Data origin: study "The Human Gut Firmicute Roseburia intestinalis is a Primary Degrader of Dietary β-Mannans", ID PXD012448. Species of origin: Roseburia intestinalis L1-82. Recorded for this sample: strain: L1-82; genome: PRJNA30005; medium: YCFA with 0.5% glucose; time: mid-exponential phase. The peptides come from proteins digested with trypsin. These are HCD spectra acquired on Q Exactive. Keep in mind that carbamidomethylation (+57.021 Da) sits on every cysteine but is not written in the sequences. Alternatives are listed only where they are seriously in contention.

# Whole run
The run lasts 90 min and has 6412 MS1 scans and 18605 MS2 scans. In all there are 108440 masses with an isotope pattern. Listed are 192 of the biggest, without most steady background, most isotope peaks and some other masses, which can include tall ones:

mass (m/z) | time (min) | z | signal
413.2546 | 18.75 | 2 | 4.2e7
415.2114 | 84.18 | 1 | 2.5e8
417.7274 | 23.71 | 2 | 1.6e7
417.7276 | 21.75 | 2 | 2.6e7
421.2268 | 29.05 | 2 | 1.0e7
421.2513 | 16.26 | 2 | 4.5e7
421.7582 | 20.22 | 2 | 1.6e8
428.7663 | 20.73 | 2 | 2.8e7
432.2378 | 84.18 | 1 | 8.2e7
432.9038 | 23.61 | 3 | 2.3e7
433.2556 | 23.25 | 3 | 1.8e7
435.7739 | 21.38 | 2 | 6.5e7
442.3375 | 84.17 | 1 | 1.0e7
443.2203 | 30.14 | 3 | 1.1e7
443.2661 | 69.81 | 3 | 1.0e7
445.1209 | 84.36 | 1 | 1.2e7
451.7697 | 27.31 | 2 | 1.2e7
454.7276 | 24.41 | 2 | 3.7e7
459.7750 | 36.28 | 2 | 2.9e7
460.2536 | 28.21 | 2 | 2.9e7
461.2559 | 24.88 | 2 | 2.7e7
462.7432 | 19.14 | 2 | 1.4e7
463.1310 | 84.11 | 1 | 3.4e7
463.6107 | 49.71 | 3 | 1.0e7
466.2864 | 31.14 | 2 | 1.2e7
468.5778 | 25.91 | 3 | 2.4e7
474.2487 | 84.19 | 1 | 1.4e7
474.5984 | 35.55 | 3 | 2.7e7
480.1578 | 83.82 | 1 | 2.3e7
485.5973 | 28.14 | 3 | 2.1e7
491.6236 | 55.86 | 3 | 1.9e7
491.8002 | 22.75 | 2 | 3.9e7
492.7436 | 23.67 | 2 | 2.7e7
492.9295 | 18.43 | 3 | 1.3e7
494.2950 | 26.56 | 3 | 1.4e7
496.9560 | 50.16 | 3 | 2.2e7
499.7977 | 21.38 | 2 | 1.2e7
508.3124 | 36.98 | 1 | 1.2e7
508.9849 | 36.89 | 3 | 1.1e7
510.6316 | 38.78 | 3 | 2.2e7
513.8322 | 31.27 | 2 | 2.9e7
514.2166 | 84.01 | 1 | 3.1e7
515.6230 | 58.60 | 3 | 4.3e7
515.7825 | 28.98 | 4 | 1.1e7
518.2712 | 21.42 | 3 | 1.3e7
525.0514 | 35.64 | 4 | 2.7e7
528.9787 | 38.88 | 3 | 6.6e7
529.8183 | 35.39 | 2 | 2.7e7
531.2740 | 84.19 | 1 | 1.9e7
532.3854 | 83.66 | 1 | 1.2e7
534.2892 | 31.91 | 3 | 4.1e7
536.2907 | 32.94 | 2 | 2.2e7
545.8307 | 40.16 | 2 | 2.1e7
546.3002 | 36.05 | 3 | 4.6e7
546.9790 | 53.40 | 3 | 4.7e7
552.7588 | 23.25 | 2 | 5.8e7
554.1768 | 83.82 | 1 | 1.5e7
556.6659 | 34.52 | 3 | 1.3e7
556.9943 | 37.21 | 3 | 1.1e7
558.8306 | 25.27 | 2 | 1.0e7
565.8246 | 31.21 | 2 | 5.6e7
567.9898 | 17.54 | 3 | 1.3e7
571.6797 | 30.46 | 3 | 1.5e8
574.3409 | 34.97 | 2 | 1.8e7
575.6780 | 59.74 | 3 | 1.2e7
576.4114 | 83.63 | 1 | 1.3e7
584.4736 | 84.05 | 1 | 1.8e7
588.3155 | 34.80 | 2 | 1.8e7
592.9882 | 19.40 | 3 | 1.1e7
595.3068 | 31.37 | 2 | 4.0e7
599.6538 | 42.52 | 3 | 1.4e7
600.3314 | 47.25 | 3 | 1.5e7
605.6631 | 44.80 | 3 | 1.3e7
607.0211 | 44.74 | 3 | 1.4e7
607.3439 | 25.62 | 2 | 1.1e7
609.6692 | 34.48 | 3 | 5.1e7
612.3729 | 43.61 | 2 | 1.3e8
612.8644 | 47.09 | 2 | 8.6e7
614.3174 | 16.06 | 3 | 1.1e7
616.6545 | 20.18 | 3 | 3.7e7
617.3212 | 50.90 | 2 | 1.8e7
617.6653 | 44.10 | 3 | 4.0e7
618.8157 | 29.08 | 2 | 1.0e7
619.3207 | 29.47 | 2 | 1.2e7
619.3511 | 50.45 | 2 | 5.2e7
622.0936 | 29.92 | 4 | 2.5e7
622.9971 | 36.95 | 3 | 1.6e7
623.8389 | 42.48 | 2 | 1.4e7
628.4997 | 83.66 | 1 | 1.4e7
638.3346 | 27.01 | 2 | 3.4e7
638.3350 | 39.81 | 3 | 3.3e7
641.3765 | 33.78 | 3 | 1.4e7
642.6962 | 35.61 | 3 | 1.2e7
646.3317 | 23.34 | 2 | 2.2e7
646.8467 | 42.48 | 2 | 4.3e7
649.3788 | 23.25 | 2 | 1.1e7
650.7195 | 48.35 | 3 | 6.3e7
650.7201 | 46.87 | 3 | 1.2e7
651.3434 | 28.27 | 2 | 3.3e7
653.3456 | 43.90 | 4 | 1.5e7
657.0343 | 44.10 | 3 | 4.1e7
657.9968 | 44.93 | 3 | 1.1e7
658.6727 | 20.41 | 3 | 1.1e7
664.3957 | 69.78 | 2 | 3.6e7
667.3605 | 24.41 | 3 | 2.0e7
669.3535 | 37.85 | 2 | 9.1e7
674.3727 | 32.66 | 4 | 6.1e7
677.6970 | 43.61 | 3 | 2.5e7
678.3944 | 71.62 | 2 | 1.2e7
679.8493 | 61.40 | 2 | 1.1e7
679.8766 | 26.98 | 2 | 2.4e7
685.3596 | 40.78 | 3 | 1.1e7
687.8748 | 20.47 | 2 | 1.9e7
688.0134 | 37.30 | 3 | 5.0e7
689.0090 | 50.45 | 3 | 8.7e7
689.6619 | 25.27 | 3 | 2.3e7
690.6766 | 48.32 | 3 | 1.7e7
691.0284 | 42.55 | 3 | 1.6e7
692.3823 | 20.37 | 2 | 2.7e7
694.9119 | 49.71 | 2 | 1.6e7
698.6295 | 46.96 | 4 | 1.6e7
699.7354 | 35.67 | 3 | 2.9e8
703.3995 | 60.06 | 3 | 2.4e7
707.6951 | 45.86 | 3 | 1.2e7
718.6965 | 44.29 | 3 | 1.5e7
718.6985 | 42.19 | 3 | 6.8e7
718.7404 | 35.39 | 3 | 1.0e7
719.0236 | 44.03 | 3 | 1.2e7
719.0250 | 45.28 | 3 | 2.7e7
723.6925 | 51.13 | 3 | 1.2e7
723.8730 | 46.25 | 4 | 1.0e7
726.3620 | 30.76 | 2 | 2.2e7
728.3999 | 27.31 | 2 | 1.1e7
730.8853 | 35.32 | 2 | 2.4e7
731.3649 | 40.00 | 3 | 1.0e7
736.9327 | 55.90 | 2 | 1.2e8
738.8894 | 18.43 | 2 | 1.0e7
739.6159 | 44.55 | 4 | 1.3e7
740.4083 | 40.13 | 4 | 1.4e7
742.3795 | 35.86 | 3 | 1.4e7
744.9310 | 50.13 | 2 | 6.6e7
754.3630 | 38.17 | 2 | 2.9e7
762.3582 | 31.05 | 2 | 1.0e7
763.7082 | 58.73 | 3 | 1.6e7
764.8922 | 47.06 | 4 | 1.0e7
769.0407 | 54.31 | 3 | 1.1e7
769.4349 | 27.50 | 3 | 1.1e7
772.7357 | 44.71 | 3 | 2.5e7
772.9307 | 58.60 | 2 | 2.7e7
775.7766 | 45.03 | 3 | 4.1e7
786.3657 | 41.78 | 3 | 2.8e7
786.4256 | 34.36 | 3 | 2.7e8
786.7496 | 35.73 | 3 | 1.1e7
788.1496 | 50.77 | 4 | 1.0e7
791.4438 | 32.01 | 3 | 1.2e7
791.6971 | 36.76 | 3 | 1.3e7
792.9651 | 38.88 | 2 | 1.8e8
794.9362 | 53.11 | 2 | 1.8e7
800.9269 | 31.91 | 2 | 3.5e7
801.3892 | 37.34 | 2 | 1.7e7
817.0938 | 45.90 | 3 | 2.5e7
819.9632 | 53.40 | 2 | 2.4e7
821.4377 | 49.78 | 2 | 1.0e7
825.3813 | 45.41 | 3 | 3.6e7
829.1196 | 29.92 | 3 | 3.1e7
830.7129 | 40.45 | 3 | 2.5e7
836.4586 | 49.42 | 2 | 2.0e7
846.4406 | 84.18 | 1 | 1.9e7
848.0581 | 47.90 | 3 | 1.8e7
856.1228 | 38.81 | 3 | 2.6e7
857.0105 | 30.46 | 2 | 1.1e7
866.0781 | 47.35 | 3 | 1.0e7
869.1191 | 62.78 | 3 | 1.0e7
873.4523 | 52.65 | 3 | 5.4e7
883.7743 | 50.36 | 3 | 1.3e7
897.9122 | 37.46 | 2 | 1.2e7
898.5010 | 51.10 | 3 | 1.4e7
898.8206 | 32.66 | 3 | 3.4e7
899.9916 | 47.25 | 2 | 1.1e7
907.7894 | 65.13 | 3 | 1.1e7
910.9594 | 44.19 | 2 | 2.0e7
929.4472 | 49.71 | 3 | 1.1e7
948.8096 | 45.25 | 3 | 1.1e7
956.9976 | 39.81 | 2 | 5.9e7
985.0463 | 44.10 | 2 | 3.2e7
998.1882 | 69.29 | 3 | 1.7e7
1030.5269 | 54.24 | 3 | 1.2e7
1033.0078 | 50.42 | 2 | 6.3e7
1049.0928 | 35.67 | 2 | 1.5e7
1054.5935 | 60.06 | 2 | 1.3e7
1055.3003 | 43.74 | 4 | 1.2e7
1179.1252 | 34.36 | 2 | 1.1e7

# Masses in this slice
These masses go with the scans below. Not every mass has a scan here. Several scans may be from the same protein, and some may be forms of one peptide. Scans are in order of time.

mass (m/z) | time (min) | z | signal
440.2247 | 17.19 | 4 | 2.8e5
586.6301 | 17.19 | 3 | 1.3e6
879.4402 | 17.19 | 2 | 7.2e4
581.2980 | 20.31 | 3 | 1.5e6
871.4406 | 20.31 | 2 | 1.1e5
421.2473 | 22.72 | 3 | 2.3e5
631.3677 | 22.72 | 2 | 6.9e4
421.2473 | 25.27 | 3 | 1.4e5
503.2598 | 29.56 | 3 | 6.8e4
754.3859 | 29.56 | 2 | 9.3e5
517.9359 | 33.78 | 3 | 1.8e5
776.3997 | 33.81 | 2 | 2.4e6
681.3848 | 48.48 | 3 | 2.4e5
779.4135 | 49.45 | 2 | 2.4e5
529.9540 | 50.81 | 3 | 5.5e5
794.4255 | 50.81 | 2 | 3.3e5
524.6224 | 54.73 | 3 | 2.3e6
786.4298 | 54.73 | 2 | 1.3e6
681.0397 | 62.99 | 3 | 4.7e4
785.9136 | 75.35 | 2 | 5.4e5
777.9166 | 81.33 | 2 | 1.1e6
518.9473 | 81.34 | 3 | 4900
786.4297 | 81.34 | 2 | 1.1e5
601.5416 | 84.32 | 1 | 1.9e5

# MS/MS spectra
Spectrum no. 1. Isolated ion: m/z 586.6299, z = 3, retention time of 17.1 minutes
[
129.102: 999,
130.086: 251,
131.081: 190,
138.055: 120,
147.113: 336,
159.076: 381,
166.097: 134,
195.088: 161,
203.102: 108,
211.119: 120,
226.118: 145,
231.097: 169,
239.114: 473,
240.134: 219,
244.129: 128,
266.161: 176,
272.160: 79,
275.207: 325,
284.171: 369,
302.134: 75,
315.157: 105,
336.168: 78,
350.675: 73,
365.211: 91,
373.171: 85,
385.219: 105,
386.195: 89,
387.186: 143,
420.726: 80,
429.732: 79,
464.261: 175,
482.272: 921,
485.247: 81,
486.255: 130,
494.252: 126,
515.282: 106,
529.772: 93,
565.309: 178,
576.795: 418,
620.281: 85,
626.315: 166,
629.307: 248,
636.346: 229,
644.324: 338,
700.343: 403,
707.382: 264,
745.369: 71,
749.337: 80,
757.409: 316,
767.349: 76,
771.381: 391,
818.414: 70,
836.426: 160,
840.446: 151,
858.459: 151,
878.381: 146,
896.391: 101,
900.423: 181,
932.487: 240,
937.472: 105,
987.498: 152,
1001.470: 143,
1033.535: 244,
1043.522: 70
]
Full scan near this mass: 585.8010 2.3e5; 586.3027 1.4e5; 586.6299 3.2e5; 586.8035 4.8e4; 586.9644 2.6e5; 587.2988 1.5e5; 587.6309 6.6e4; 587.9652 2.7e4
Top hit: TGLDKEITEAAM(ox)PTHK, confident, 99%
Protein: Acetate kinase (ackA, C7GEX0)
Fragment assignments: 129.102 (y1-H2O), 130.086 (y1-NH3), 131.081 (a2), 147.113 (y1), 159.076 (b2), 203.102 (int(TE-CO)), 211.119 (int(TH-CO)), 231.097 (int(TE)), 239.114 (int(TH)), 244.129 (int(DK)), 266.161 (y2-H2O), 272.160 (b3), 284.171 (y2), 302.134 (int(TEA)), 315.157 (y5^2), 336.168 (int(PTH)), 350.675 (y6^2), 373.171 (int(DKE)), 385.219 (y3), 386.195 (y7^2), 387.186 (b4), 420.726 (b8-H2O^2), 429.732 (b8^2), 464.261 (y4-H2O), 482.272 (y4), 485.247 (b9-H2O^2), 486.255 (int(LDKE)), 494.252 (b9^2), 515.282 (b5), 529.772 (b10^2), 565.309 (y5-CH4SO), 626.315 (b6-H2O), 629.307 (y5), 636.346 (y6-CH4SO), 644.324 (b6), 700.343 (y6), 707.382 (y7-CH4SO), 757.409 (b7), 771.381 (y7), 836.426 (y8-CH4SO), 840.446 (b8-H2O), 858.459 (b8), 900.423 (y8), 937.472 (y9-CH4SO), 987.498 (b9), 1001.470 (y9)

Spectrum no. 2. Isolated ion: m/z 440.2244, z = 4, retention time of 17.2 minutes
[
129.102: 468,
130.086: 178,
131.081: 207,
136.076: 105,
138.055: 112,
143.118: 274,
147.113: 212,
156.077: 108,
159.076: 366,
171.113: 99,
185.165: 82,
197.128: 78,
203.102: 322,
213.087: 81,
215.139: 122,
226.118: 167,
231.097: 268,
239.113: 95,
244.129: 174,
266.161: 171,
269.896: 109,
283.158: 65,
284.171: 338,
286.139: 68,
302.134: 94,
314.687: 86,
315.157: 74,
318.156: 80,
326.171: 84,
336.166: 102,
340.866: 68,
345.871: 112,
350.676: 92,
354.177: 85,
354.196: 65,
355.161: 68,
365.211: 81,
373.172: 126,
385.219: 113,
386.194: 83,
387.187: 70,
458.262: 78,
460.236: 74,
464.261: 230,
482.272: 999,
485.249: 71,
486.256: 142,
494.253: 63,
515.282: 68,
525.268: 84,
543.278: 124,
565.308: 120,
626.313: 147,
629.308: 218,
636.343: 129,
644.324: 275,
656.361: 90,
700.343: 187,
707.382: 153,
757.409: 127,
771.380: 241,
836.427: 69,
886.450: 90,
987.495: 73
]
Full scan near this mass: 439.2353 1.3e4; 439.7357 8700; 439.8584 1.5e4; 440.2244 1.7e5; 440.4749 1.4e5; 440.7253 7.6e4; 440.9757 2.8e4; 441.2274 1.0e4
Same neutral mass as scan 1, in a different charge state and at about the same time. Recurring here: scan 1's y3, y4, y5, y5^2, y6, y6^2, y7 and y7^2.
Top hit: TGLDKEITEAAM(ox)PTHK, confident, 99%
Protein: Acetate kinase (ackA, C7GEX0)
Fragment assignments: 129.102 (y1-H2O), 130.086 (y1-NH3), 131.081 (a2), 143.118 (int(GL-CO)), 147.113 (y1), 159.076 (b2), 171.113 (int(GL)), 197.128 (int(IT-H2O)), 203.102 (int(TE-CO)), 213.087 (int(TE-H2O)), 215.139 (int(IT)), 231.097 (int(TE)), 239.113 (int(TH)), 244.129 (int(DK)), 266.161 (y2-H2O), 283.158 (y5-CH4SO^2), 284.171 (y2), 286.139 (int(GLD)), 302.134 (int(TEA)), 315.157 (y5^2), 318.156 (int(PTH-H2O)), 336.166 (int(PTH)), 350.676 (y6^2), 354.196 (y7-CH4SO^2), 355.161 (int(DKE-H2O)), 373.172 (int(DKE)), 385.219 (y3), 386.194 (y7^2), 387.187 (b4), 464.261 (y4-H2O), 482.272 (y4), 485.249 (b9-H2O^2), 486.256 (int(LDKE)), 494.253 (b9^2), 515.282 (b5), 565.308 (y5-CH4SO), 626.313 (b6-H2O), 629.308 (y5), 636.343 (y6-CH4SO), 644.324 (b6), 700.343 (y6), 707.382 (y7-CH4SO), 757.409 (b7), 771.380 (y7), 836.427 (y8-CH4SO), 987.495 (b9)

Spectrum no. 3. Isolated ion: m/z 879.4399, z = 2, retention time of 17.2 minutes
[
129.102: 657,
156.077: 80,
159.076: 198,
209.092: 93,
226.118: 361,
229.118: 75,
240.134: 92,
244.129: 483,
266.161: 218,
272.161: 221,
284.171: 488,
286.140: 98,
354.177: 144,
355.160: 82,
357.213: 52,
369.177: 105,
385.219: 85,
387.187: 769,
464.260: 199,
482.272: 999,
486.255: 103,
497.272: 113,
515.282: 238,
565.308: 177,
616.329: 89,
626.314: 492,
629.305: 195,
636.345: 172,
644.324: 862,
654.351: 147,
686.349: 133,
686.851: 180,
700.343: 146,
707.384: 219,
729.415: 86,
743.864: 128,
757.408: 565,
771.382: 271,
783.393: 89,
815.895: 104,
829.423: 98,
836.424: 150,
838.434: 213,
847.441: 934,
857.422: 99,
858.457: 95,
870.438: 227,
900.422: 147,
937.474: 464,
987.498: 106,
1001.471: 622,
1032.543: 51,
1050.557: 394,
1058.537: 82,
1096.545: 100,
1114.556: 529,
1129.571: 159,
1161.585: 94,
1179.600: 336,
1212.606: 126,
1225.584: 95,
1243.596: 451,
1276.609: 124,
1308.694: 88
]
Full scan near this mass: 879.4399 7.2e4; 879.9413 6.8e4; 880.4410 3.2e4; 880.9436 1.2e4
Same neutral mass as scan 1, at another charge and at about the same time. Shared peaks include scan 1's y2, y3, y4, y5, y6, y7, y8 and y9.
Top hit: TGLDKEITEAAM(ox)PTHK, confident, 99%
Protein: Acetate kinase (ackA, C7GEX0)
Fragment assignments: 129.102 (y1-H2O), 159.076 (b2), 229.118 (int(LD)), 244.129 (int(DK)), 266.161 (y2-H2O), 272.161 (b3), 284.171 (y2), 286.140 (int(GLD)), 357.213 (int(LDK)), 369.177 (b4-H2O), 385.219 (y3), 387.187 (b4), 464.260 (y4-H2O), 482.272 (y4), 486.255 (int(LDKE)), 497.272 (b5-H2O), 515.282 (b5), 565.308 (y5-CH4SO), 616.329 (a6), 626.314 (b6-H2O), 629.305 (y5), 636.345 (y6-CH4SO), 644.324 (b6), 654.351 (y12-CH4SO^2), 686.349 (y12^2), 686.851 (y12^2 M+1), 700.343 (y6), 707.384 (y7-CH4SO), 729.415 (a7), 743.864 (y13^2), 757.408 (b7), 771.382 (y7), 836.424 (y8-CH4SO), 847.441 (precursor-CH4SO^2), 858.457 (b8), 870.438 (precursor-H2O^2), 900.422 (y8), 937.474 (y9-CH4SO), 987.498 (b9), 1001.471 (y9), 1050.557 (y10-CH4SO), 1058.537 (b10), 1096.545 (y10-H2O), 1114.556 (y10), 1129.571 (b11), 1179.600 (y11-CH4SO), 1212.606 (b12-CH4SO), 1225.584 (y11-H2O), 1243.596 (y11), 1276.609 (b12)

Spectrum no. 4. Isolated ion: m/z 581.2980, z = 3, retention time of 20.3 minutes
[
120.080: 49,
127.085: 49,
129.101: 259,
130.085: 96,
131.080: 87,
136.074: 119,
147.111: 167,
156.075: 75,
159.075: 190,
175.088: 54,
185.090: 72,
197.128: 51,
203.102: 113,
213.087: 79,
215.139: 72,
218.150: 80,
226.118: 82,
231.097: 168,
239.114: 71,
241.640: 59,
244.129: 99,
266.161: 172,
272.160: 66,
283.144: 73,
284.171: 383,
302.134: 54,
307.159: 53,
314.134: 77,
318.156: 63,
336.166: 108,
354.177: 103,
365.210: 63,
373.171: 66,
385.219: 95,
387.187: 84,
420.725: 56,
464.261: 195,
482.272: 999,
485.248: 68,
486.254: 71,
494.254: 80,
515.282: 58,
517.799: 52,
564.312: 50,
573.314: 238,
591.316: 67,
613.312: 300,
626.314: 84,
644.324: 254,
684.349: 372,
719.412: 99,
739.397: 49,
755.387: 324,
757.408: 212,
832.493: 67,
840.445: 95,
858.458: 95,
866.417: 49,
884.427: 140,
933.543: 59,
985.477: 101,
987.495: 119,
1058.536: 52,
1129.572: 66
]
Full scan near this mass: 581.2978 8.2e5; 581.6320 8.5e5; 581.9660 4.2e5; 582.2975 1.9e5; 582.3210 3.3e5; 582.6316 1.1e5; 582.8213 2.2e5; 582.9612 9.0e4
Compared with scan 3, this peptide measures about 15.99 Da lighter. The peaks in common include that scan's b7, b8, b9, b10, b11, y2, y3 and y4. Shifted by that mass: scan 3's y5 to 613.312, y6 to 684.349, y7 to 755.387, y8 to 884.427, y9 to 985.477.
Top hit: TGLDKEITEAAMPTHK, confident, 99%
Protein: Acetate kinase (ackA, C7GEX0)
Fragment assignments: 129.101 (y1-H2O), 130.085 (y1-NH3), 131.080 (a2), 147.111 (y1), 159.075 (b2), 197.128 (int(IT-H2O)), 203.102 (int(TE-CO)), 213.087 (int(TE-H2O)), 215.139 (int(IT)), 231.097 (int(TE)), 239.114 (int(TH)), 241.640 (y4^2), 244.129 (int(DK)), 266.161 (y2-H2O), 272.160 (b3), 284.171 (y2), 302.134 (int(TEA)), 307.159 (y5^2), 318.156 (int(PTH-H2O)), 336.166 (int(PTH)), 373.171 (int(DKE)), 385.219 (y3), 387.187 (b4), 420.725 (b8-H2O^2), 464.261 (y4-H2O), 482.272 (y4), 485.248 (b9-H2O^2), 486.254 (int(LDKE)), 494.254 (b9^2), 515.282 (b5), 613.312 (y5), 626.314 (b6-H2O), 644.324 (b6), 684.349 (y6), 739.397 (b7-H2O), 755.387 (y7), 757.408 (b7), 840.445 (b8-H2O), 858.458 (b8), 866.417 (y8-H2O), 884.427 (y8), 985.477 (y9), 987.495 (b9), 1058.536 (b10), 1129.572 (b11)

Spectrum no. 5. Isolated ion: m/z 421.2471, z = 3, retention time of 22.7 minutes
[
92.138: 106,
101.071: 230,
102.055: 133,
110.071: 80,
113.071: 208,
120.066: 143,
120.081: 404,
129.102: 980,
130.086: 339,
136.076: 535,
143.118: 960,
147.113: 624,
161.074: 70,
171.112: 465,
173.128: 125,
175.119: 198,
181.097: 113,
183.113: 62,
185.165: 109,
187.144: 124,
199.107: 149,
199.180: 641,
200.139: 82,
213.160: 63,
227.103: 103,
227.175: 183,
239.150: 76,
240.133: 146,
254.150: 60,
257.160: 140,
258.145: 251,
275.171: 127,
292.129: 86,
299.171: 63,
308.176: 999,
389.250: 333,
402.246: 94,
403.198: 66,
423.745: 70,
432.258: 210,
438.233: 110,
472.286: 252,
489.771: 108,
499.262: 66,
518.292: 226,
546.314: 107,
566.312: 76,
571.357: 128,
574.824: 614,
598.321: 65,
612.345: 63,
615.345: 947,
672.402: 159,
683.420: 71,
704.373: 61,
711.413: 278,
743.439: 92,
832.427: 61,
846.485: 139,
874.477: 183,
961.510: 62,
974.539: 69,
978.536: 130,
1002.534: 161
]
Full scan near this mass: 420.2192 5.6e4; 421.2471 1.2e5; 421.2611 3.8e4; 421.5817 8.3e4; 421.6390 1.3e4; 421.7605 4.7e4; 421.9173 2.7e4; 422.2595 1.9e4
Top hit: IGIDGRLVYQK, confident, 99%
Protein: Acetate kinase (ackA, C7GEX0)
Fragment assignments: 101.071 (Q immonium), 129.102 (y1-H2O), 130.086 (y1-NH3), 136.076 (Y immonium), 143.118 (a2), 147.113 (y1), 171.112 (b2), 257.160 (y2-H2O), 258.145 (y2-NH3), 275.171 (y2), 423.745 (y7-NH3^2), 432.258 (y7^2), 438.233 (y3), 489.771 (y8^2), 546.314 (y9^2), 566.312 (y10-NH3^2), 574.824 (y10^2), 612.345 (b6), 846.485 (y7-NH3), 961.510 (y8-NH3), 978.536 (y8)

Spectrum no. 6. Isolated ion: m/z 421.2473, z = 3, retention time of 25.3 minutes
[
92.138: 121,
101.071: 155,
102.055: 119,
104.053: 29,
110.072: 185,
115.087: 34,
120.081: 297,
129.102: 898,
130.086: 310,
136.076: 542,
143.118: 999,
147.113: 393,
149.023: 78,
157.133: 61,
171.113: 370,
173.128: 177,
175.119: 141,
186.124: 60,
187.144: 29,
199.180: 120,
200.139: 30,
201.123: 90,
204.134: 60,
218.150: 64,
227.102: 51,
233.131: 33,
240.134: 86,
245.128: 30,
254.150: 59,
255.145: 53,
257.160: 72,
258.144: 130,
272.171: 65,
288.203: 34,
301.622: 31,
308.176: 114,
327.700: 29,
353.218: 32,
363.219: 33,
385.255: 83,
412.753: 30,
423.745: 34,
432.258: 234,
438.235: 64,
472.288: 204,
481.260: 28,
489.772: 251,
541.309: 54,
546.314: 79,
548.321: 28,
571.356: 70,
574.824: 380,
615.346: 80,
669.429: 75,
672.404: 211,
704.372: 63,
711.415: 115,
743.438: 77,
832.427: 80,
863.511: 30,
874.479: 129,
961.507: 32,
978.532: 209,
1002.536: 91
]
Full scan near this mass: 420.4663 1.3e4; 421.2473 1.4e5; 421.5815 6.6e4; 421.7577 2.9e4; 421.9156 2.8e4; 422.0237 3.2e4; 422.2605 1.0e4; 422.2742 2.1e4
The same precursor as scan 5, but 3 min later. Recurring here: scan 5's b2, y1, y3, y7^2, y8, y8^2, y9^2 and y10^2.
Top hit: IGIDGRLVYQK, confident, 99%
Protein: Acetate kinase (ackA, C7GEX0)
Fragment assignments: 101.071 (Q immonium), 129.102 (y1-H2O), 130.086 (y1-NH3), 136.076 (Y immonium), 143.118 (a2), 147.113 (y1), 171.113 (b2), 257.160 (y2-H2O), 258.144 (y2-NH3), 363.219 (b7^2), 412.753 (b8^2), 423.745 (y7-NH3^2), 432.258 (y7^2), 438.235 (y3), 481.260 (y8-NH3^2), 489.772 (y8^2), 546.314 (y9^2), 574.824 (y10^2), 863.511 (y7), 961.507 (y8-NH3), 978.532 (y8)

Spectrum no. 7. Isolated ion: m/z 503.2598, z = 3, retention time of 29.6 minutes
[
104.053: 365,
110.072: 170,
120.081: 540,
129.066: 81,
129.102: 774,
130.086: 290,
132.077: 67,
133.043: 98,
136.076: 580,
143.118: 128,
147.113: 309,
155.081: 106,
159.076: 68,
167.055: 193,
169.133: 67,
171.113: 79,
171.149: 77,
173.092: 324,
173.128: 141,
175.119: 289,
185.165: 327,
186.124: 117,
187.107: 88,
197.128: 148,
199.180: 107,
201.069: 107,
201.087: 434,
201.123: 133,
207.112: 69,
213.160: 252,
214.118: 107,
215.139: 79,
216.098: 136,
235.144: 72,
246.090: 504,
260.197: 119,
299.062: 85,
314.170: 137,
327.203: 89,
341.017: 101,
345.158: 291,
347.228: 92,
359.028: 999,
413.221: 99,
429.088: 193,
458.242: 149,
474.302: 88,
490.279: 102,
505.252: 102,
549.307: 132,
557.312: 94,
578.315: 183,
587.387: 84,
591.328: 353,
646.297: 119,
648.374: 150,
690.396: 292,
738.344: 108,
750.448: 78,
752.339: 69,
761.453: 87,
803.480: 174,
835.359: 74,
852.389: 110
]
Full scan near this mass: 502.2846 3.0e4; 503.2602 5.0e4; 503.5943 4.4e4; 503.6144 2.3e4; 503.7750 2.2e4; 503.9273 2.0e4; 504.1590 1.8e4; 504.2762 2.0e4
Top hit: MNVLVVNCGSSSLK, confident, 99%
Protein: Acetate kinase (ackA, C7GEX0)
Fragment assignments: 104.053 (M immonium), 129.102 (y1-H2O), 130.086 (y1-NH3), 133.043 (C(cam) immonium), 147.113 (y1), 246.090 (b2), 260.197 (y2), 327.203 (int(NVL)), 345.158 (b3), 347.228 (y3), 458.242 (b4), 557.312 (b5), 578.315 (y6), 738.344 (y7), 835.359 (y8-NH3), 852.389 (y8)

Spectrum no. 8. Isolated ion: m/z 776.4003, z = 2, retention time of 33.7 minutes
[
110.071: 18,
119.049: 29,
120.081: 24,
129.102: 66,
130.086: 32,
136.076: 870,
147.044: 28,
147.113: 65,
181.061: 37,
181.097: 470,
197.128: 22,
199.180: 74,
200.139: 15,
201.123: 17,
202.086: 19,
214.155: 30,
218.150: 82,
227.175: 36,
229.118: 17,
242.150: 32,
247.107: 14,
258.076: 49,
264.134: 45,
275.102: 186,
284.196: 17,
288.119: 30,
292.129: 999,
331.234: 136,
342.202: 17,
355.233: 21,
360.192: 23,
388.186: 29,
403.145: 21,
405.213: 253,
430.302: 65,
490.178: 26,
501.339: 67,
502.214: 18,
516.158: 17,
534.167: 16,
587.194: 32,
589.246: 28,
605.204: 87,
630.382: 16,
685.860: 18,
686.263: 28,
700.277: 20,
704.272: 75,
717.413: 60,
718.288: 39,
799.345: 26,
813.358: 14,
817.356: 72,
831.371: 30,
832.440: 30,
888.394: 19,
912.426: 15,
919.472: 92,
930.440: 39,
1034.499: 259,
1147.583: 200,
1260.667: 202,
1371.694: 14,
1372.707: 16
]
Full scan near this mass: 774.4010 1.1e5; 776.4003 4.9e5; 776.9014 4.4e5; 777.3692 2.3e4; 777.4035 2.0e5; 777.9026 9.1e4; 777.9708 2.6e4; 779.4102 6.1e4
Top hit: YQLIDSDSEAVLAK, confident, 99%
Protein: Acetate kinase (ackA, C7GEX0)
Fragment assignments: 129.102 (y1-H2O), 130.086 (y1-NH3), 136.076 (Y immonium), 147.113 (y1), 199.180 (int(LI-CO)), 200.139 (y2-H2O), 201.123 (y2-NH3), 214.155 (int(QL-CO)), 218.150 (y2), 227.175 (int(LI)), 229.118 (int(ID)), 242.150 (int(QL)), 264.134 (a2), 275.102 (b2-NH3), 284.196 (int(AVL)), 288.119 (int(SEA)), 292.129 (b2), 331.234 (y3), 342.202 (int(LID)), 355.233 (int(QLI)), 388.186 (b3-NH3), 403.145 (int(DSEA)), 405.213 (b3), 430.302 (y4), 501.339 (y5), 630.382 (y6), 685.860 (y13-H2O^2), 717.413 (y7), 832.440 (y8), 919.472 (y9), 1034.499 (y10), 1147.583 (y11), 1260.667 (y12), 1371.694 (y13-NH3), 1372.707 (y13-NH3 M+1)

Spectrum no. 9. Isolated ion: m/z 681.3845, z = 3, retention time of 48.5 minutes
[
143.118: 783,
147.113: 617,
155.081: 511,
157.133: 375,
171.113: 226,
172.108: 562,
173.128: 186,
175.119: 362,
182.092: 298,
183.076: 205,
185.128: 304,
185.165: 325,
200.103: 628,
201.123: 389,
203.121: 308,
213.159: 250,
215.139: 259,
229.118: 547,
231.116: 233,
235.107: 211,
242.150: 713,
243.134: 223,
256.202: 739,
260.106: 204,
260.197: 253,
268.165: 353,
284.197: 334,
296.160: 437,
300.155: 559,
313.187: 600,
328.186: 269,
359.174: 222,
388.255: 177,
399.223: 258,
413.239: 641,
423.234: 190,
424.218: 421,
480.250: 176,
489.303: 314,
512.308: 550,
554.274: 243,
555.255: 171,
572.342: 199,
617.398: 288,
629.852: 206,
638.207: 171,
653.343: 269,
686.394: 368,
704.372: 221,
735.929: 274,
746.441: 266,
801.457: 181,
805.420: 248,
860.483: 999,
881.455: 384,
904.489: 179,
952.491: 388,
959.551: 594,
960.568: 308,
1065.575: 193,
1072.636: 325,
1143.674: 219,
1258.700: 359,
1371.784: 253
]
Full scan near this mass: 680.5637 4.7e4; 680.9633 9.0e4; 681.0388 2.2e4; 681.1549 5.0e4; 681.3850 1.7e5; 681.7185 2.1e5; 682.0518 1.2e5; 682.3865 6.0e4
Top hit: QAIQMVLDALVNEKTGAIK, confident, 99%
Protein: Acetate kinase (ackA, C7GEX0)
Fragment assignments: 147.113 (y1), 157.133 (int(AI-CO)), 172.108 (a2), 182.092 (b2-H2O), 183.076 (b2-NH3), 185.128 (int(AI)), 185.165 (int(VL-CO)), 200.103 (b2), 201.123 (int(LD-CO)), 203.121 (int(MV-CO)), 213.159 (int(VL)), 229.118 (int(LD)), 231.116 (int(MV)), 242.150 (int(IQ)), 260.106 (int(QM)), 260.197 (y2), 284.197 (int(ALV)), 296.160 (b3-NH3), 300.155 (int(LDA)), 313.187 (b3), 328.186 (int(VLD)), 359.174 (int(QMV)), 388.255 (y4), 399.223 (int(VLDA)), 413.239 (int(LDAL)), 423.234 (b4-H2O), 424.218 (b4-NH3), 489.303 (y5), 554.274 (b5-H2O), 555.255 (b5-NH3), 572.342 (y11^2), 617.398 (y6), 629.852 (y12^2), 653.343 (b6-H2O), 686.394 (y13^2), 735.929 (y14^2), 746.441 (y7), 801.457 (y15^2), 860.483 (y8), 881.455 (b8-H2O), 952.491 (b9-H2O), 959.551 (y9), 1065.575 (b10-H2O), 1072.636 (y10), 1143.674 (y11), 1258.700 (y12), 1371.784 (y13)

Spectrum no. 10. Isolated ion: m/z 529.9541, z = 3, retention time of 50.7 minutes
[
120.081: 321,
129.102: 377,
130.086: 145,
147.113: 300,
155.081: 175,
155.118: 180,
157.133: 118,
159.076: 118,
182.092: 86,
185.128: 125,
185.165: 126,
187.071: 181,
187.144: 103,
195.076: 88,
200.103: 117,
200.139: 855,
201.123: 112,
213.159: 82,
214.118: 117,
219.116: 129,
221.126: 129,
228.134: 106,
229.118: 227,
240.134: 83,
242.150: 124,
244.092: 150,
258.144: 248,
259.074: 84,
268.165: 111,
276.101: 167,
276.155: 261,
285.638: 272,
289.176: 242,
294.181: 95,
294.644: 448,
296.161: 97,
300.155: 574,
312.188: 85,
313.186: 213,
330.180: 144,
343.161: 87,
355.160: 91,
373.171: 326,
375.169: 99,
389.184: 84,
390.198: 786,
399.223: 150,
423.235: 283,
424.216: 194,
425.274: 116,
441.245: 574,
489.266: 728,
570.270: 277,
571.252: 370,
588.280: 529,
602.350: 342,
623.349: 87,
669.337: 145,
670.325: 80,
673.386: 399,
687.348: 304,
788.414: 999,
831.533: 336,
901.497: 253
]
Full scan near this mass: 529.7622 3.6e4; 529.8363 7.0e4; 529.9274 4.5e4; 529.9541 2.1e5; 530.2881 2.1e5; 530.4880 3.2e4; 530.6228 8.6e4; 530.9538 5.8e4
Relative to scan 9, this peptide measures about 454.29 Da lighter. Shared peaks include that scan's b2, b3 and y1.
Top hit: QAIQM(ox)VLDALVNEK, confident, 99%
Protein: Acetate kinase (ackA, C7GEX0)
Fragment assignments: 129.102 (y1-H2O), 130.086 (y1-NH3), 147.113 (y1), 157.133 (int(AI-CO)), 159.076 (int(DA-CO)), 182.092 (b2-H2O), 185.128 (int(AI)), 185.165 (int(VL-CO)), 187.071 (int(DA)), 200.103 (b2), 201.123 (int(LD-CO)), 213.159 (int(VL)), 214.118 (int(VN)), 229.118 (int(LD)), 242.150 (int(IQ)), 244.092 (int(NE)), 258.144 (y2-H2O), 276.101 (int(QM(ox))), 276.155 (y2), 296.161 (b3-NH3), 300.155 (int(LDA)), 313.186 (b3), 343.161 (int(VNE)), 373.171 (y3-NH3), 375.169 (int(QM(ox)V)), 389.184 (int(IQM(ox))), 390.198 (y3), 399.223 (int(VLDA)), 423.235 (b4-H2O), 424.216 (b4-NH3), 441.245 (b4), 489.266 (y4), 570.270 (b5-H2O), 571.252 (b5-NH3), 588.280 (b5), 602.350 (y5), 623.349 (b6-CH4SO), 669.337 (b6-H2O), 670.325 (b6-NH3), 673.386 (y6), 687.348 (b6), 788.414 (y7), 901.497 (y8)

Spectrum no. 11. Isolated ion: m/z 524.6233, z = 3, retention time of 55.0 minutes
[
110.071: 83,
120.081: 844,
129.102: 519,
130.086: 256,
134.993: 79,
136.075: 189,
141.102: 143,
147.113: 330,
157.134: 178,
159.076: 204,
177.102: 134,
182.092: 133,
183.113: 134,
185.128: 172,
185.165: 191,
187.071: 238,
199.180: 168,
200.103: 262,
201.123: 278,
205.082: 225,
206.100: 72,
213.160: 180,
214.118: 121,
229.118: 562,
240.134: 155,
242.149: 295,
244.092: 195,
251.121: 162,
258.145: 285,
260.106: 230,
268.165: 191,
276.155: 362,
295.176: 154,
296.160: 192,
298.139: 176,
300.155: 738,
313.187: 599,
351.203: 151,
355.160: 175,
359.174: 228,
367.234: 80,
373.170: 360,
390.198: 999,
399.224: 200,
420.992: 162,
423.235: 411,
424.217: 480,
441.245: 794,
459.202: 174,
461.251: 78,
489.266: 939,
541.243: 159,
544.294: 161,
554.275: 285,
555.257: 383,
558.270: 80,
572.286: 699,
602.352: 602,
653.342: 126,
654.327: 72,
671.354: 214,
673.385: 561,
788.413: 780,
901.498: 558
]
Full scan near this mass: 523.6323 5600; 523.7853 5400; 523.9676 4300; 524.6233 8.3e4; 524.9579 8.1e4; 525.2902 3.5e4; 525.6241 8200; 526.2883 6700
Relative to scan 10, the neutral mass is about 15.99 Da lighter. Shared peaks include that scan's y1, y2, y3, y4, y5, y6, y7 and y8. Moved by the same mass: scan 10's b5 to 572.286, b6 to 671.354.
Top hit: QAIQMVLDALVNEK, confident, 99%
Protein: Acetate kinase (ackA, C7GEX0)
Fragment assignments: 129.102 (y1-H2O), 130.086 (y1-NH3), 147.113 (y1), 157.134 (int(AI-CO)), 159.076 (int(DA-CO)), 182.092 (b2-H2O), 185.128 (int(AI)), 185.165 (int(VL-CO)), 187.071 (int(DA)), 200.103 (b2), 201.123 (int(LD-CO)), 213.160 (int(VL)), 214.118 (int(VN)), 229.118 (int(LD)), 242.149 (int(IQ)), 244.092 (int(NE)), 258.145 (y2-H2O), 260.106 (int(QM)), 276.155 (y2), 295.176 (b3-H2O), 296.160 (b3-NH3), 300.155 (int(LDA)), 313.187 (b3), 359.174 (int(QMV)), 373.170 (y3-NH3), 390.198 (y3), 399.224 (int(VLDA)), 423.235 (b4-H2O), 424.217 (b4-NH3), 441.245 (b4), 489.266 (y4), 544.294 (a5), 554.275 (b5-H2O), 555.257 (b5-NH3), 572.286 (b5), 602.352 (y5), 653.342 (b6-H2O), 654.327 (b6-NH3), 671.354 (b6), 673.385 (y6), 788.413 (y7), 901.498 (y8)

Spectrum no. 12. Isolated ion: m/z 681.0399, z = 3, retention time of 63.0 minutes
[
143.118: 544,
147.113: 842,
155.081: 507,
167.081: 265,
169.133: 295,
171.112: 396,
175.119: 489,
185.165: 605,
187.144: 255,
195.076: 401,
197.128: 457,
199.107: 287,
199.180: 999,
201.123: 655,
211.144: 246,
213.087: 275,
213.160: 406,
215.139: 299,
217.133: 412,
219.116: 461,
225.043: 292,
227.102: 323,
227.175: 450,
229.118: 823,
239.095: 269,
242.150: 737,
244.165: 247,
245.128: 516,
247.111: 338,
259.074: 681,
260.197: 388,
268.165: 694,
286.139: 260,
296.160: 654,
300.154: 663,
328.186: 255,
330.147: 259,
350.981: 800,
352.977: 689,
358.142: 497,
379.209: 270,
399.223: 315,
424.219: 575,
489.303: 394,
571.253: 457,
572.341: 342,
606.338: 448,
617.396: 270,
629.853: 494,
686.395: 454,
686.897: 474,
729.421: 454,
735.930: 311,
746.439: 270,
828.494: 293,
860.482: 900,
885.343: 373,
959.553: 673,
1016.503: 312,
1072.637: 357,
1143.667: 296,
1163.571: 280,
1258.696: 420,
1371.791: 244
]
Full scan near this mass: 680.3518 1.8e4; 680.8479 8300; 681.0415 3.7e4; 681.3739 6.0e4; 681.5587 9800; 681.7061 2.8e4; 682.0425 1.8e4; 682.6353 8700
Compared with scan 9, this peptide measures about 1.03 Da lighter. Recurring here: scan 9's y10, y11, y11^2, y12, y12^2, y13, y13^2 and y14^2.
Top hit: (pyro)-QAIQM(ox)VLDALVNEKTGAIK, confident, 99%
Protein: Acetate kinase (ackA, C7GEX0)
Fragment assignments: 147.113 (y1), 155.081 (a2), 242.150 (int(GAI)), 260.197 (y2), 268.165 (a3), 296.160 (b3), 300.154 (int(LDA)), 328.186 (int(VLD)), 399.223 (int(VLDA)), 424.219 (b4), 489.303 (y5), 571.253 (b5), 572.341 (y11^2), 617.396 (y6), 629.853 (y12^2), 686.395 (y13^2), 686.897 (y13^2 M+1), 729.421 (y7-NH3), 735.930 (y14^2), 746.439 (y7), 860.482 (y8), 959.553 (y9), 1072.637 (y10), 1143.667 (y11), 1258.696 (y12), 1371.791 (y13)

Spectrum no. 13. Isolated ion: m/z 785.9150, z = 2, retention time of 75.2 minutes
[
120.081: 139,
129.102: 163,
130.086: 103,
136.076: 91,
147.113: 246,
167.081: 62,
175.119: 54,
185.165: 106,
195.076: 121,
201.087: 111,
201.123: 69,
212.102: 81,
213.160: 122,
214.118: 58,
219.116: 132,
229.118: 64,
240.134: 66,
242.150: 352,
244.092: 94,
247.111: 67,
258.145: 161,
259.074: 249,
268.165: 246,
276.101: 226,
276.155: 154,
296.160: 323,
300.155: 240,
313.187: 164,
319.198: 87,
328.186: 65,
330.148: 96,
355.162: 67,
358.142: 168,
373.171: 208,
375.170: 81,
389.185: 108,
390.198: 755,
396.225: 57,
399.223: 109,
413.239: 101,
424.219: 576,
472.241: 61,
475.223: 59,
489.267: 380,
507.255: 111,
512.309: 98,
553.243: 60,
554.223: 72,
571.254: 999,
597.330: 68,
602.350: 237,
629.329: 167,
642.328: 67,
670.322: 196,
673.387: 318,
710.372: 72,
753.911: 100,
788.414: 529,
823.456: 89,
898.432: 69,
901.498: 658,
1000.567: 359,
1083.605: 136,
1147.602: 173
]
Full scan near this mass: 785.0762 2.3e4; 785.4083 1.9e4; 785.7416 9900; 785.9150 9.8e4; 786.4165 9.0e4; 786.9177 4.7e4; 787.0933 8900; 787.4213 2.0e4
Compared with scan 10, the neutral mass is about 17.03 Da lighter. Recurring here: scan 10's y1, y2, y3, y4, y5, y6, y7 and y8. Shifted by that mass: scan 10's b3 to 296.160, b4 to 424.219, b5 to 571.254, b6 to 670.322.
Top hit: (pyro)-QAIQM(ox)VLDALVNEK, confident, 99%
Protein: Acetate kinase (ackA, C7GEX0)
Fragment assignments: 129.102 (y1-H2O), 130.086 (y1-NH3), 147.113 (y1), 185.165 (int(VL-CO)), 201.123 (int(LD-CO)), 213.160 (int(VL)), 214.118 (int(VN)), 219.116 (int(M(ox)V-CO)), 229.118 (int(LD)), 242.150 (int(IQ)), 244.092 (int(NE)), 247.111 (int(M(ox)V)), 258.145 (y2-H2O), 268.165 (a3), 276.101 (int(QM(ox))), 276.155 (y2), 296.160 (b3), 300.155 (int(LDA)), 313.187 (int(AIQ)), 328.186 (int(VLD)), 373.171 (y3-NH3), 375.170 (int(QM(ox)V)), 389.185 (int(IQM(ox))), 390.198 (y3), 396.225 (a4), 399.223 (int(VLDA)), 413.239 (int(LDAL)), 424.219 (b4), 472.241 (y4-NH3), 475.223 (int(M(ox)VLD)), 489.267 (y4), 507.255 (b5-CH4SO), 553.243 (b5-H2O), 554.223 (b5-NH3), 571.254 (b5), 602.350 (y5), 629.329 (y11-H2O^2), 642.328 (a6), 670.322 (b6), 673.387 (y6), 753.911 (precursor-CH4SO^2), 788.414 (y7), 898.432 (b8), 901.498 (y8), 1000.567 (y9), 1083.605 (y10-CH4SO), 1147.602 (y10)

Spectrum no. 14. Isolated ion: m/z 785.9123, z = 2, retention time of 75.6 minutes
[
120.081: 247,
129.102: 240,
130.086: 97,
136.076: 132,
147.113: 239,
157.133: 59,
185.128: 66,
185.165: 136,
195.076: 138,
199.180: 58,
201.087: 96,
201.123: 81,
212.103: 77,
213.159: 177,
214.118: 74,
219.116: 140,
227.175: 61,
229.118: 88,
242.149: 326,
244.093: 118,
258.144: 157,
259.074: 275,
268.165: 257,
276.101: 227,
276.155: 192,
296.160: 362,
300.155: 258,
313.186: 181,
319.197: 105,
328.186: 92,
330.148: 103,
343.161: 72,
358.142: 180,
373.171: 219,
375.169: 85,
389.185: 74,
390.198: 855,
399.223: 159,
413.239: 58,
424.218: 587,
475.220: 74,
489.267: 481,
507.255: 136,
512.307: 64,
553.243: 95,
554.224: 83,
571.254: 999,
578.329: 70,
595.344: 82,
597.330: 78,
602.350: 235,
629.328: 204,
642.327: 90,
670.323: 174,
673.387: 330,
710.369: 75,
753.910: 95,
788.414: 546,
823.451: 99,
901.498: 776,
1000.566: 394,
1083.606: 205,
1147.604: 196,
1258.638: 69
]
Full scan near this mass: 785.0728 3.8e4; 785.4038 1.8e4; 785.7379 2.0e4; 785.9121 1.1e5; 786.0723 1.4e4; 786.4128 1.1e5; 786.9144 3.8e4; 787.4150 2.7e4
Same precursor as scan 13 and at about the same time. Recurring here: scan 13's y3, y4, y5, y6, y7, y8, y9 and y10.
Top hit: (pyro)-QAIQM(ox)VLDALVNEK, confident, 99%
Protein: Acetate kinase (ackA, C7GEX0)
Fragment assignments: 129.102 (y1-H2O), 130.086 (y1-NH3), 147.113 (y1), 157.133 (int(AI-CO)), 185.128 (int(AI)), 185.165 (int(VL-CO)), 201.123 (int(LD-CO)), 213.159 (int(VL)), 214.118 (int(VN)), 229.118 (int(LD)), 242.149 (int(IQ)), 244.093 (int(NE)), 258.144 (y2-H2O), 268.165 (a3), 276.101 (int(QM(ox))), 276.155 (y2), 296.160 (b3), 300.155 (int(LDA)), 313.186 (int(AIQ)), 328.186 (int(VLD)), 343.161 (int(VNE)), 373.171 (y3-NH3), 375.169 (int(QM(ox)V)), 389.185 (int(IQM(ox))), 390.198 (y3), 399.223 (int(VLDA)), 413.239 (int(LDAL)), 424.218 (b4), 475.220 (int(M(ox)VLD)), 489.267 (y4), 507.255 (b5-CH4SO), 553.243 (b5-H2O), 554.224 (b5-NH3), 571.254 (b5), 602.350 (y5), 629.328 (y11-H2O^2), 642.327 (a6), 670.323 (b6), 673.387 (y6), 753.910 (precursor-CH4SO^2), 788.414 (y7), 901.498 (y8), 1000.566 (y9), 1083.606 (y10-CH4SO), 1147.604 (y10), 1258.638 (y11-NH3)

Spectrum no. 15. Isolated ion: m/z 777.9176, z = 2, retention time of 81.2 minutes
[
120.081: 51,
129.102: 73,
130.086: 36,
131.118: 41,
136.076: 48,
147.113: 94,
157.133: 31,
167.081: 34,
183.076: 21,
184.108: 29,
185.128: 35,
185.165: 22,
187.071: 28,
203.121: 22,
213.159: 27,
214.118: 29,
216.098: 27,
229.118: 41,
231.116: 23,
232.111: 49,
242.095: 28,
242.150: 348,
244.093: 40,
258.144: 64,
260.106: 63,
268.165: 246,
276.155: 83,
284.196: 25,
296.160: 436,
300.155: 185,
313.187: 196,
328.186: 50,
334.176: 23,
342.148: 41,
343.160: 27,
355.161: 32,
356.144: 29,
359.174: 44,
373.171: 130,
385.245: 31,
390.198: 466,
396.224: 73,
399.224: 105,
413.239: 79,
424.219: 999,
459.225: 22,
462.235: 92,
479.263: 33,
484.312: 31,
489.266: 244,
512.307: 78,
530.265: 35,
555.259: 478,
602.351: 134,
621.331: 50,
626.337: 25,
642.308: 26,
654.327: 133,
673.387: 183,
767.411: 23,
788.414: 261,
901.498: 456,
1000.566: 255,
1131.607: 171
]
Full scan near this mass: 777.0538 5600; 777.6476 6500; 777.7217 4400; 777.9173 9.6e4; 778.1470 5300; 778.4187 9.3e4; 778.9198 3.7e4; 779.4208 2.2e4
Relative to scan 14, the neutral mass is about 15.99 Da lighter. Shared peaks include that scan's y2, y3, y4, y5, y6, y7, y8 and y9. Shifted by that mass: that scan's b5 to 555.259, b6 to 654.327, y10 to 1131.607.
Top hit: (pyro)-QAIQMVLDALVNEK, confident, 99%
Protein: Acetate kinase (ackA, C7GEX0)
Fragment assignments: 129.102 (y1-H2O), 130.086 (y1-NH3), 147.113 (y1), 157.133 (int(AI-CO)), 183.076 (b2), 185.128 (int(AI)), 185.165 (int(VL-CO)), 187.071 (int(DA)), 203.121 (int(MV-CO)), 213.159 (int(VL)), 214.118 (int(VN)), 216.098 (int(NE-CO)), 229.118 (int(LD)), 231.116 (int(MV)), 232.111 (int(QM-CO)), 242.150 (int(IQ)), 244.093 (int(NE)), 258.144 (y2-H2O), 260.106 (int(QM)), 268.165 (a3), 276.155 (y2), 284.196 (int(ALV)), 296.160 (b3), 300.155 (int(LDA)), 313.187 (int(AIQ)), 328.186 (int(VLD)), 343.160 (int(VNE)), 359.174 (int(QMV)), 373.171 (y3-NH3), 390.198 (y3), 396.224 (a4), 399.224 (int(VLDA)), 413.239 (int(LDAL)), 424.219 (b4), 459.225 (int(MVLD)), 489.266 (y4), 555.259 (b5), 602.351 (y5), 621.331 (y11-H2O^2), 654.327 (b6), 673.387 (y6), 767.411 (b7), 788.414 (y7), 901.498 (y8), 1000.566 (y9), 1131.607 (y10)

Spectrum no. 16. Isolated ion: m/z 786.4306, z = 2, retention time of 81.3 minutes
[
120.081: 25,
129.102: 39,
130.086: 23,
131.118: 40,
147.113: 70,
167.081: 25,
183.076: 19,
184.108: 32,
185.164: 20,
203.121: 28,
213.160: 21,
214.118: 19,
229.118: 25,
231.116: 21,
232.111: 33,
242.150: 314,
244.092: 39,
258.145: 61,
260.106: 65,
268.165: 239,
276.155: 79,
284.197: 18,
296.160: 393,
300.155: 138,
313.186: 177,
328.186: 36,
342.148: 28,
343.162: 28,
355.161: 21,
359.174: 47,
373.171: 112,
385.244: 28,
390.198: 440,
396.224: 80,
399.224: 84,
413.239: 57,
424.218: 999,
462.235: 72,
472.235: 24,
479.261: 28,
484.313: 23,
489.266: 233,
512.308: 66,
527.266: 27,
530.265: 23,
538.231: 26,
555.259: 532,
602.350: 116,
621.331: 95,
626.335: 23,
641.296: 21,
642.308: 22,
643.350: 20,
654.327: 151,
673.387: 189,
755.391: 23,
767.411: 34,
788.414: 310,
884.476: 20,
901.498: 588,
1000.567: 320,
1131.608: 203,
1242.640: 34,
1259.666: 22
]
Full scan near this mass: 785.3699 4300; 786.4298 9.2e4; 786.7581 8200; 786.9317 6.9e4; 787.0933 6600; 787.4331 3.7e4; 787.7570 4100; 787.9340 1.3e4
The same neutral mass as scan 11, in a different charge state, but 26 min later. Recurring here: that scan's y1, y2, y3, y4, y5, y6, y7 and y8.
Top hit: QAIQMVLDALVNEK, confident, 99%
Protein: Acetate kinase (ackA, C7GEX0)
Fragment assignments: 129.102 (y1-H2O), 130.086 (y1-NH3), 147.113 (y1), 183.076 (b2-NH3), 185.164 (int(VL-CO)), 203.121 (int(MV-CO)), 213.160 (int(VL)), 214.118 (int(VN)), 229.118 (int(LD)), 231.116 (int(MV)), 232.111 (int(QM-CO)), 242.150 (int(IQ)), 244.092 (int(NE)), 258.145 (y2-H2O), 260.106 (int(QM)), 276.155 (y2), 284.197 (int(ALV)), 296.160 (b3-NH3), 300.155 (int(LDA)), 313.186 (b3), 328.186 (int(VLD)), 343.162 (int(VNE)), 359.174 (int(QMV)), 373.171 (y3-NH3), 390.198 (y3), 399.224 (int(VLDA)), 413.239 (int(LDAL)), 424.218 (b4-NH3), 472.235 (y4-NH3), 489.266 (y4), 555.259 (b5-NH3), 602.350 (y5), 621.331 (y11-H2O^2), 654.327 (b6-NH3), 673.387 (y6), 767.411 (b7-NH3), 788.414 (y7), 884.476 (y8-NH3), 901.498 (y8), 1000.567 (y9), 1131.608 (y10), 1242.640 (y11-NH3), 1259.666 (y11)

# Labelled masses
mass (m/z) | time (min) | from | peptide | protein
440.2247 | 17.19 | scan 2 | TGLDKEITEAAM(ox)PTHK | ackA
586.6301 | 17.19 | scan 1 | TGLDKEITEAAM(ox)PTHK | ackA
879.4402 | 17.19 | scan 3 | TGLDKEITEAAM(ox)PTHK | ackA
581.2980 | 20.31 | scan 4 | TGLDKEITEAAMPTHK | ackA
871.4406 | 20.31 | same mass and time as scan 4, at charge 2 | TGLDKEITEAAMPTHK | ackA
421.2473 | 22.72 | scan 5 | IGIDGRLVYQK | ackA
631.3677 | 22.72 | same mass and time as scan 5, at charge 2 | IGIDGRLVYQK | ackA
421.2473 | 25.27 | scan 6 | IGIDGRLVYQK | ackA
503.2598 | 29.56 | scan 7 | MNVLVVNCGSSSLK | ackA
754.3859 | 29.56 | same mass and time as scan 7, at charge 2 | MNVLVVNCGSSSLK | ackA
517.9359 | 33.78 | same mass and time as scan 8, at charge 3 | YQLIDSDSEAVLAK | ackA
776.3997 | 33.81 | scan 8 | YQLIDSDSEAVLAK | ackA
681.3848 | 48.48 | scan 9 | QAIQMVLDALVNEKTGAIK | ackA
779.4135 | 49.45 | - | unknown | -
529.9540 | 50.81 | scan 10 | QAIQM(ox)VLDALVNEK | ackA
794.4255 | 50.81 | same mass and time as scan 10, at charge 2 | QAIQM(ox)VLDALVNEK | ackA
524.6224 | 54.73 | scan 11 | QAIQMVLDALVNEK | ackA
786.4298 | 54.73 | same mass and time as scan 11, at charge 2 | QAIQMVLDALVNEK | ackA
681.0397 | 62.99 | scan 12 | (pyro)-QAIQM(ox)VLDALVNEKTGAIK | ackA
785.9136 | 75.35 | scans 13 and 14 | (pyro)-QAIQM(ox)VLDALVNEK | ackA
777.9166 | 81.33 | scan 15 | (pyro)-QAIQMVLDALVNEK | ackA
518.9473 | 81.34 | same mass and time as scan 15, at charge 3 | (pyro)-QAIQMVLDALVNEK | ackA
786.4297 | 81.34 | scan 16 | QAIQMVLDALVNEK | ackA
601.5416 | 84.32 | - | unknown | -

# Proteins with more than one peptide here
- Scans 1, 2, 3, 4, 5, 6, 7, 8, 9, 10, 11, 12, 13, 14, 15 and 16: 6 peptides of Acetate kinase (ackA, C7GEX0). These scans cover residues 1-28 and 34-79 of its 396 residues.